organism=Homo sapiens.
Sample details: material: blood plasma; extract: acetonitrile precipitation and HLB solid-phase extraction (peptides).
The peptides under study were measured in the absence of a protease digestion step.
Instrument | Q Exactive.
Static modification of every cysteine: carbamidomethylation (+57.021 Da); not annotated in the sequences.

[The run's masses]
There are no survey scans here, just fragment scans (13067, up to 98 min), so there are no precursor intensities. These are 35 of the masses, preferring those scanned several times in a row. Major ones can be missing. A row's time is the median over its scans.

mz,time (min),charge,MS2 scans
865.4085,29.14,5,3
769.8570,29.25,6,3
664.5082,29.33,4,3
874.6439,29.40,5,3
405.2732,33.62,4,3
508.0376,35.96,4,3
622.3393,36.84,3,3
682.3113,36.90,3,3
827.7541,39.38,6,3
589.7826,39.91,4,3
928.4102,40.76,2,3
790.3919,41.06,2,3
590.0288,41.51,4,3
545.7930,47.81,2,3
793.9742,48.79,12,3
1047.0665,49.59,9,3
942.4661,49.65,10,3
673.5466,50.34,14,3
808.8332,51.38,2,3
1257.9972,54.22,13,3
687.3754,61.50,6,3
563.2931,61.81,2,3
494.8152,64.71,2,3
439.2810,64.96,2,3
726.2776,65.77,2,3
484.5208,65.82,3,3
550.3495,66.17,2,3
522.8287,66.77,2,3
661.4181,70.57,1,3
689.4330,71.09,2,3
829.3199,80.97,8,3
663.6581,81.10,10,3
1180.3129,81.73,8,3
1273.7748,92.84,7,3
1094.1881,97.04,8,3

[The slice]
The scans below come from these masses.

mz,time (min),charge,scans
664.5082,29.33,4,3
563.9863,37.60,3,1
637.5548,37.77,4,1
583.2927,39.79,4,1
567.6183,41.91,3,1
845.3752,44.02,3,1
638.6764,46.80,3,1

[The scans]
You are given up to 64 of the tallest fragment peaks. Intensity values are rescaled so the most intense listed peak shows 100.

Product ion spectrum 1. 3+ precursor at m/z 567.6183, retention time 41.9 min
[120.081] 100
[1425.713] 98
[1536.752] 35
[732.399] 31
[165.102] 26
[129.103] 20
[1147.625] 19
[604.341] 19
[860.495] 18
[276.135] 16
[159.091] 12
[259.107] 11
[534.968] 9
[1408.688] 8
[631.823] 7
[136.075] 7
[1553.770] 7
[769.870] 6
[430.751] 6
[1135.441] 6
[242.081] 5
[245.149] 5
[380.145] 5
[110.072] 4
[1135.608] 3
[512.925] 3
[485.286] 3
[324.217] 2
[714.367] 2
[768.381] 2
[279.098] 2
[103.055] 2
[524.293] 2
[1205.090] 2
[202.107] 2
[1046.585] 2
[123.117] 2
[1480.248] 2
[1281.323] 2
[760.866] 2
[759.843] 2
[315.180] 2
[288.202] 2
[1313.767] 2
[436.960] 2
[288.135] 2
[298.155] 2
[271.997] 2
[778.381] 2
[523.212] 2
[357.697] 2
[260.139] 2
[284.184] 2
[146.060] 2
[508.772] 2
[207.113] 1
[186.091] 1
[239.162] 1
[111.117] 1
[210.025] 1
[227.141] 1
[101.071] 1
Candidate peptides: {"FQYDTWKQSTQRL": "99%"}
Fragment assignments:
[120.081] 100 = immonium F
[1425.713] 98 = y11
[1536.752] 35 = y12-NH3
[732.399] 31 = y6
[165.102] 26 = ?
[129.103] 20 = ?
[1147.625] 19 = y9
[604.341] 19 = y5
[860.495] 18 = y7
[276.135] 16 = b2
[159.091] 12 = immonium W
[259.107] 11 = b2-NH3
[534.968] 9 = ?
[1408.688] 8 = y11-NH3
[631.823] 7 = y10(2+)
[136.075] 7 = immonium Y
[1553.770] 7 = y12
[769.870] 6 = ?
[430.751] 6 = y7(2+)
[1135.441] 6 = ?
[242.081] 5 = ?
[245.149] 5 = ?
[380.145] 5 = internal-YDT
[110.072] 4 = ?
[1135.608] 3 = ?
[512.925] 3 = ?
[485.286] 3 = ?
[324.217] 2 = ?
[714.367] 2 = ?
[768.381] 2 = y12-H2O(2+)
[279.098] 2 = internal-YD
[103.055] 2 = ?
[524.293] 2 = ?
[1205.090] 2 = ?
[202.107] 2 = ?
[1046.585] 2 = ?
[123.117] 2 = ?
[1480.248] 2 = ?
[1281.323] 2 = ?
[760.866] 2 = ?
[759.843] 2 = ?
[315.180] 2 = internal-WK
[288.202] 2 = y2
[1313.767] 2 = ?
[436.960] 2 = ?
[288.135] 2 = internal-TW
[298.155] 2 = ?
[271.997] 2 = ?
[778.381] 2 = ?
[523.212] 2 = ?
[357.697] 2 = y6-H2O(2+)
[260.139] 2 = internal-TW-CO
[284.184] 2 = ?
[146.060] 2 = ?
[508.772] 2 = ?
[207.113] 1 = ?
[186.091] 1 = ?
[239.162] 1 = ?
[111.117] 1 = ?
[210.025] 1 = ?
[227.141] 1 = ?
[101.071] 1 = immonium Q

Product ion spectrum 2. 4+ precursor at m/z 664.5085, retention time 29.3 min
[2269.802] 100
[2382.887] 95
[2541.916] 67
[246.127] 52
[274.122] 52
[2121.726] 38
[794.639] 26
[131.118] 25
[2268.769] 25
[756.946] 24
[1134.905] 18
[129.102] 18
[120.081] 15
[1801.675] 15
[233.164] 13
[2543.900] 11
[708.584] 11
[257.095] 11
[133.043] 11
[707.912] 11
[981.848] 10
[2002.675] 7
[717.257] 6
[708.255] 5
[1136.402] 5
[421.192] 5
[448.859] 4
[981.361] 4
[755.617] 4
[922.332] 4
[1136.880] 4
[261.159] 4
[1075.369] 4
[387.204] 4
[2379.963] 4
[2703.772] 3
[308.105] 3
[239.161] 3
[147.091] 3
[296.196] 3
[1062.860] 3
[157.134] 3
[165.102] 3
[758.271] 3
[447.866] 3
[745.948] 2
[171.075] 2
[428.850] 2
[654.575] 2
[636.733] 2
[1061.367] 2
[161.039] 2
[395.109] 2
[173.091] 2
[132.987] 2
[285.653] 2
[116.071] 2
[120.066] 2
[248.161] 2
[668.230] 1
Candidate peptides: {"ICIFCCGCCHRSKCGMCCKT": "90%"}
Fragment assignments:
[2269.802] 100 = ?
[2382.887] 95 = ?
[2541.916] 67 = y19
[246.127] 52 = a2
[274.122] 52 = b2
[2121.726] 38 = y16
[794.639] 26 = y18(3+)
[131.118] 25 = ?
[2268.769] 25 = y17
[756.946] 24 = y17(3+)
[1134.905] 18 = y17(2+)
[129.102] 18 = ?
[120.081] 15 = immonium F
[1801.675] 15 = y14
[233.164] 13 = internal-IF-CO
[2543.900] 11 = ?
[708.584] 11 = ?
[257.095] 11 = ?
[133.043] 11 = immonium C(cam)
[707.912] 11 = y16(3+)
[981.848] 10 = ?
[2002.675] 7 = ?
[717.257] 6 = ?
[708.255] 5 = ?
[1136.402] 5 = ?
[421.192] 5 = internal-CIF
[448.859] 4 = ?
[981.361] 4 = y15(2+)
[755.617] 4 = ?
[922.332] 4 = ?
[1136.880] 4 = ?
[261.159] 4 = internal-IF
[1075.369] 4 = ?
[387.204] 4 = b3
[2379.963] 4 = ?
[2703.772] 3 = ?
[308.105] 3 = internal-FC
[239.161] 3 = ?
[147.091] 3 = ?
[296.196] 3 = ?
[1062.860] 3 = ?
[157.134] 3 = ?
[165.102] 3 = ?
[758.271] 3 = ?
[447.866] 3 = ?
[745.948] 2 = ?
[171.075] 2 = ?
[428.850] 2 = ?
[654.575] 2 = y15(3+)
[636.733] 2 = ?
[1061.367] 2 = y16(2+)
[161.039] 2 = ?
[395.109] 2 = ?
[173.091] 2 = ?
[132.987] 2 = ?
[285.653] 2 = ?
[116.071] 2 = y2-NH3(2+)
[120.066] 2 = y1
[248.161] 2 = y2
[668.230] 1 = ?

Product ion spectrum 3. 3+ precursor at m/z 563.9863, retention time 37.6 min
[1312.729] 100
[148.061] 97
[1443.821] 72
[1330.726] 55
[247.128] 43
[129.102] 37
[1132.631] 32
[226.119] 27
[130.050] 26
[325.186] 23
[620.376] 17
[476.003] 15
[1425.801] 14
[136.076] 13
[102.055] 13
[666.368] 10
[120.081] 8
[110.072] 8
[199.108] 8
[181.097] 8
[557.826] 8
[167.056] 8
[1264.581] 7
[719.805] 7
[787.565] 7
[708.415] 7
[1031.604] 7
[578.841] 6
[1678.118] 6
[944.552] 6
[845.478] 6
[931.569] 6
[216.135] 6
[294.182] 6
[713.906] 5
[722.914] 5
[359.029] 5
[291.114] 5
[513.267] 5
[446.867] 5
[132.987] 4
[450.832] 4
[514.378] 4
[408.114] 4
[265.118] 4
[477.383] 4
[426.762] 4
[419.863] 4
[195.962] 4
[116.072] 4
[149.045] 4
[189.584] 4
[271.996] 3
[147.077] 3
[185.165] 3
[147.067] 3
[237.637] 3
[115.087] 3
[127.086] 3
Candidate peptides: {"YTKKVPQVSTPTLVE": "99%"}
Fragment assignments:
[1312.729] 100 = b12-H2O
[148.061] 97 = y1
[1443.821] 72 = b13
[1330.726] 55 = b12
[247.128] 43 = y2
[129.102] 37 = ?
[1132.631] 32 = b10
[226.119] 27 = internal-PQ
[130.050] 26 = y1-H2O
[325.186] 23 = internal-VPQ
[620.376] 17 = b5
[476.003] 15 = ?
[1425.801] 14 = b13-H2O
[136.076] 13 = immonium Y
[102.055] 13 = immonium E
[666.368] 10 = ?
[120.081] 8 = ?
[110.072] 8 = ?
[199.108] 8 = internal-TP
[181.097] 8 = internal-TP-H2O
[557.826] 8 = b10-H2O(2+)
[167.056] 8 = ?
[1264.581] 7 = ?
[719.805] 7 = ?
[787.565] 7 = ?
[708.415] 7 = ?
[1031.604] 7 = b9
[578.841] 6 = ?
[1678.118] 6 = ?
[944.552] 6 = b8
[845.478] 6 = b7
[931.569] 6 = ?
[216.135] 6 = ?
[294.182] 6 = ?
[713.906] 5 = b13-NH3(2+)
[722.914] 5 = ?
[359.029] 5 = ?
[291.114] 5 = ?
[513.267] 5 = internal-PQVST
[446.867] 5 = ?
[132.987] 4 = ?
[450.832] 4 = ?
[514.378] 4 = ?
[408.114] 4 = ?
[265.118] 4 = b2
[477.383] 4 = ?
[426.762] 4 = ?
[419.863] 4 = ?
[195.962] 4 = ?
[116.072] 4 = ?
[149.045] 4 = ?
[189.584] 4 = ?
[271.996] 3 = ?
[147.077] 3 = ?
[185.165] 3 = ?
[147.067] 3 = ?
[237.637] 3 = ?
[115.087] 3 = ?
[127.086] 3 = ?

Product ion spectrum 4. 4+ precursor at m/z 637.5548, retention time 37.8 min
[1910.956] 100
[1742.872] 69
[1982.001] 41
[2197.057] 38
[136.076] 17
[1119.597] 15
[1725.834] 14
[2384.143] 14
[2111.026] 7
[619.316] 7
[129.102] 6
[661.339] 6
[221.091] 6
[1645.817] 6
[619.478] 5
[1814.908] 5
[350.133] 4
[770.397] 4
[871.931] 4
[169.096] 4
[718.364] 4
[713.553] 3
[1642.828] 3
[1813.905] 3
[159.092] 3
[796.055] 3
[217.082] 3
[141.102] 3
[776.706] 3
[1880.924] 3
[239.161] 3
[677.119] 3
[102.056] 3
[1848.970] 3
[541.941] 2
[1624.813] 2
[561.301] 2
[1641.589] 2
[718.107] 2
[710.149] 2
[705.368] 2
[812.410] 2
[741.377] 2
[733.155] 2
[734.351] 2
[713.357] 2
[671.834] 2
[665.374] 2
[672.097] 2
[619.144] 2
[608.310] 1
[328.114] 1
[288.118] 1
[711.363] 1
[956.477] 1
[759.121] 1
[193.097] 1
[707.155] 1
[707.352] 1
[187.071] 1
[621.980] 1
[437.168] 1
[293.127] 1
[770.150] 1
Candidate peptides: {"YGESEAPAPPGPGTRWPYRSRDT": "90%"}
Fragment assignments:
[1910.956] 100 = y17
[1742.872] 69 = y15
[1982.001] 41 = y18
[2197.057] 38 = ?
[136.076] 17 = immonium Y
[1119.597] 15 = ?
[1725.834] 14 = y15-NH3
[2384.143] 14 = y22
[2111.026] 7 = y19
[619.316] 7 = ?
[129.102] 6 = ?
[661.339] 6 = y18(3+)
[221.091] 6 = b2
[1645.817] 6 = y14
[619.478] 5 = ?
[1814.908] 5 = y16 isotope
[350.133] 4 = b3
[770.397] 4 = ?
[871.931] 4 = y15(2+)
[169.096] 4 = internal-AP
[718.364] 4 = ?
[713.553] 3 = ?
[1642.828] 3 = ?
[1813.905] 3 = y16
[159.092] 3 = immonium W
[796.055] 3 = ?
[217.082] 3 = y2-H2O
[141.102] 3 = internal-AP-CO
[776.706] 3 = ?
[1880.924] 3 = ?
[239.161] 3 = ?
[677.119] 3 = ?
[102.056] 3 = y1-H2O
[1848.970] 3 = ?
[541.941] 2 = ?
[1624.813] 2 = ?
[561.301] 2 = ?
[1641.589] 2 = ?
[718.107] 2 = ?
[710.149] 2 = ?
[705.368] 2 = ?
[812.410] 2 = ?
[741.377] 2 = ?
[733.155] 2 = ?
[734.351] 2 = b15(2+)
[713.357] 2 = ?
[671.834] 2 = ?
[665.374] 2 = ?
[672.097] 2 = ?
[619.144] 2 = ?
[608.310] 1 = ?
[328.114] 1 = ?
[288.118] 1 = internal-SEA
[711.363] 1 = ?
[956.477] 1 = ?
[759.121] 1 = ?
[193.097] 1 = a2
[707.155] 1 = ?
[707.352] 1 = ?
[187.071] 1 = internal-GE
[621.980] 1 = ?
[437.168] 1 = b4
[293.127] 1 = ?
[770.150] 1 = ?

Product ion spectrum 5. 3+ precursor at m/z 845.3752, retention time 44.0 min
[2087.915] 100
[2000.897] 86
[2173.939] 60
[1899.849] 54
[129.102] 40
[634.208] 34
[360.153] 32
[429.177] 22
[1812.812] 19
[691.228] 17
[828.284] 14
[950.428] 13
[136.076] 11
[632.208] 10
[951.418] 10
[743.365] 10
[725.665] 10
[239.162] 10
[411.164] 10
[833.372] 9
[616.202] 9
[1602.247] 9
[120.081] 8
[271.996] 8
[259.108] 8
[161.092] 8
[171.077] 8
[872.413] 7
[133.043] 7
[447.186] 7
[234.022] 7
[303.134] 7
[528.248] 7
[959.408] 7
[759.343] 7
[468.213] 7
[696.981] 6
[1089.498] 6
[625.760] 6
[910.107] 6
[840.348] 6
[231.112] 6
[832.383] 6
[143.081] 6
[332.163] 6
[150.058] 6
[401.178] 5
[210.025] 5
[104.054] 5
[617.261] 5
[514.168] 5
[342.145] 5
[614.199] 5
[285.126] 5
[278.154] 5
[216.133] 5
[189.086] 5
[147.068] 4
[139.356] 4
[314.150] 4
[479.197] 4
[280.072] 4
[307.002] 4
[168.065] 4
Candidate peptides: {"(pyro)-QFTSSTSYNRGDSTFESKSYKM": "99%"}
Fragment assignments:
[2087.915] 100 = y18
[2000.897] 86 = y17
[2173.939] 60 = ?
[1899.849] 54 = y16
[129.102] 40 = ?
[634.208] 34 = ?
[360.153] 32 = b3
[429.177] 22 = b4-H2O
[1812.812] 19 = y15
[691.228] 17 = ?
[828.284] 14 = ?
[950.428] 13 = y16(2+)
[136.076] 11 = immonium Y
[632.208] 10 = ?
[951.418] 10 = ?
[743.365] 10 = y6
[725.665] 10 = ?
[239.162] 10 = ?
[411.164] 10 = ?
[833.372] 9 = ?
[616.202] 9 = ?
[1602.247] 9 = ?
[120.081] 8 = immonium F
[271.996] 8 = ?
[259.108] 8 = b2
[161.092] 8 = internal-TS-CO
[171.077] 8 = internal-TS-H2O
[872.413] 7 = y7
[133.043] 7 = ?
[447.186] 7 = b4
[234.022] 7 = ?
[303.134] 7 = ?
[528.248] 7 = y4
[959.408] 7 = ?
[759.343] 7 = y13-H2O(2+)
[468.213] 7 = ?
[696.981] 6 = ?
[1089.498] 6 = ?
[625.760] 6 = ?
[910.107] 6 = ?
[840.348] 6 = ?
[231.112] 6 = a2
[832.383] 6 = ?
[143.081] 6 = ?
[332.163] 6 = a3
[150.058] 6 = y1
[401.178] 5 = ?
[210.025] 5 = ?
[104.054] 5 = immonium M
[617.261] 5 = b6-H2O
[514.168] 5 = ?
[342.145] 5 = b3-H2O
[614.199] 5 = ?
[285.126] 5 = ?
[278.154] 5 = y2
[216.133] 5 = internal-SK
[189.086] 5 = internal-TS
[147.068] 4 = ?
[139.356] 4 = ?
[314.150] 4 = ?
[479.197] 4 = ?
[280.072] 4 = ?
[307.002] 4 = ?
[168.065] 4 = ?

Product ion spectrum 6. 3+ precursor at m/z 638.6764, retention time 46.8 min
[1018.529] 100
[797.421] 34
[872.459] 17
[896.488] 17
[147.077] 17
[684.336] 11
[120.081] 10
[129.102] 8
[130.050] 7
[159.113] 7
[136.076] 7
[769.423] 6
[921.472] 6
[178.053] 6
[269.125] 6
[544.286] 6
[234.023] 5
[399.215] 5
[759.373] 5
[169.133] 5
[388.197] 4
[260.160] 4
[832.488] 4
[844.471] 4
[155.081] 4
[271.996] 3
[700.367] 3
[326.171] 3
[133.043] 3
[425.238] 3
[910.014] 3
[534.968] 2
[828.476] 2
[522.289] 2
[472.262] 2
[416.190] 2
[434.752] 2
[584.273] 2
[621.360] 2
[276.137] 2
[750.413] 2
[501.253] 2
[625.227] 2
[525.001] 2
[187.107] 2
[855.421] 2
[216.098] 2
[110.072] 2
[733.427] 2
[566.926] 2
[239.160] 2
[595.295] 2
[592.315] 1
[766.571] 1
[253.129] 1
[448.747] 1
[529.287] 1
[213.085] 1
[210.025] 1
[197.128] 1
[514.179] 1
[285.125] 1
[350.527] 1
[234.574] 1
Candidate peptides: {"M(ox)KPVPDLVPGNFKSQLQ": "99%"}
Fragment assignments:
[1018.529] 100 = y9
[797.421] 34 = b7
[872.459] 17 = ?
[896.488] 17 = b8
[147.077] 17 = y1
[684.336] 11 = b6
[120.081] 10 = immonium F
[129.102] 8 = ?
[130.050] 7 = y1-NH3
[159.113] 7 = ?
[136.076] 7 = ?
[769.423] 6 = a7
[921.472] 6 = y8
[178.053] 6 = ?
[269.125] 6 = internal-PGN
[544.286] 6 = internal-PGNFK
[234.023] 5 = ?
[399.215] 5 = b7(2+)
[759.373] 5 = ?
[169.133] 5 = internal-PV-CO
[388.197] 4 = ?
[260.160] 4 = y2
[832.488] 4 = b8-CH4SO
[844.471] 4 = ?
[155.081] 4 = internal-PG
[271.996] 3 = ?
[700.367] 3 = ?
[326.171] 3 = internal-PDL
[133.043] 3 = ?
[425.238] 3 = internal-VPDL
[910.014] 3 = ?
[534.968] 2 = ?
[828.476] 2 = ?
[522.289] 2 = internal-PVPDL
[472.262] 2 = b4
[416.190] 2 = internal-PGNF
[434.752] 2 = ?
[584.273] 2 = ?
[621.360] 2 = internal-PVPDLV
[276.137] 2 = b2
[750.413] 2 = y6
[501.253] 2 = y9-NH3(2+)
[625.227] 2 = ?
[525.001] 2 = ?
[187.107] 2 = ?
[855.421] 2 = ?
[216.098] 2 = internal-SQ
[110.072] 2 = ?
[733.427] 2 = b7-CH4SO
[566.926] 2 = ?
[239.160] 2 = ?
[595.295] 2 = ?
[592.315] 1 = ?
[766.571] 1 = ?
[253.129] 1 = ?
[448.747] 1 = b8(2+)
[529.287] 1 = ?
[213.085] 1 = internal-PD
[210.025] 1 = ?
[197.128] 1 = internal-PV
[514.179] 1 = ?
[285.125] 1 = ?
[350.527] 1 = ?
[234.574] 1 = ?

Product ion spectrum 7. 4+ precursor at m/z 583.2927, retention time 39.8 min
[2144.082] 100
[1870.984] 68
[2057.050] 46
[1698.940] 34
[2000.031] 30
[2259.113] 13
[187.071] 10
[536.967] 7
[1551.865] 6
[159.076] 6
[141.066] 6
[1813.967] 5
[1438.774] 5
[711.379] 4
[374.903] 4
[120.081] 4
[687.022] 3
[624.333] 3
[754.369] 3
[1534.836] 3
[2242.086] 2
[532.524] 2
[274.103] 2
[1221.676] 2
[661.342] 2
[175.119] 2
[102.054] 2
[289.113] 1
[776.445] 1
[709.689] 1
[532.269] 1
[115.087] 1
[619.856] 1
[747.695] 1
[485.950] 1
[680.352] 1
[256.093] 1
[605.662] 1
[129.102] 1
Candidate peptides: {"ADSGEGDFLAEGGGVRGPRVVER": "99%"}
Fragment assignments:
[2144.082] 100 = y21
[1870.984] 68 = y18
[2057.050] 46 = y20
[1698.940] 34 = y16
[2000.031] 30 = y19
[2259.113] 13 = y22
[187.071] 10 = b2
[536.967] 7 = ?
[1551.865] 6 = y15
[159.076] 6 = a2
[141.066] 6 = ?
[1813.967] 5 = y17
[1438.774] 5 = ?
[711.379] 4 = y14-NH3(2+)
[374.903] 4 = ?
[120.081] 4 = immonium F
[687.022] 3 = ?
[624.333] 3 = y18(3+)
[754.369] 3 = ?
[1534.836] 3 = y15-NH3
[2242.086] 2 = y22-NH3
[532.524] 2 = ?
[274.103] 2 = b3
[1221.676] 2 = y12-NH3
[661.342] 2 = ?
[175.119] 2 = y1
[102.054] 2 = immonium E
[289.113] 1 = ?
[776.445] 1 = y15(2+)
[709.689] 1 = ?
[532.269] 1 = ?
[115.087] 1 = ?
[619.856] 1 = y12(2+)
[747.695] 1 = ?
[485.950] 1 = ?
[680.352] 1 = ?
[256.093] 1 = b3-H2O
[605.662] 1 = ?
[129.102] 1 = ?

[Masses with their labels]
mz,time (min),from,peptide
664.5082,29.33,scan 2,ICIFCCGCCHRSKCGMCCKT
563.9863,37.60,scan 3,YTKKVPQVSTPTLVE
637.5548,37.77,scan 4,YGESEAPAPPGPGTRWPYRSRDT
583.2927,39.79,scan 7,ADSGEGDFLAEGGGVRGPRVVER
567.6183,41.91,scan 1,FQYDTWKQSTQRL
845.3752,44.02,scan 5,(pyro)-QFTSSTSYNRGDSTFESKSYKM
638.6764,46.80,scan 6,M(ox)KPVPDLVPGNFKSQLQ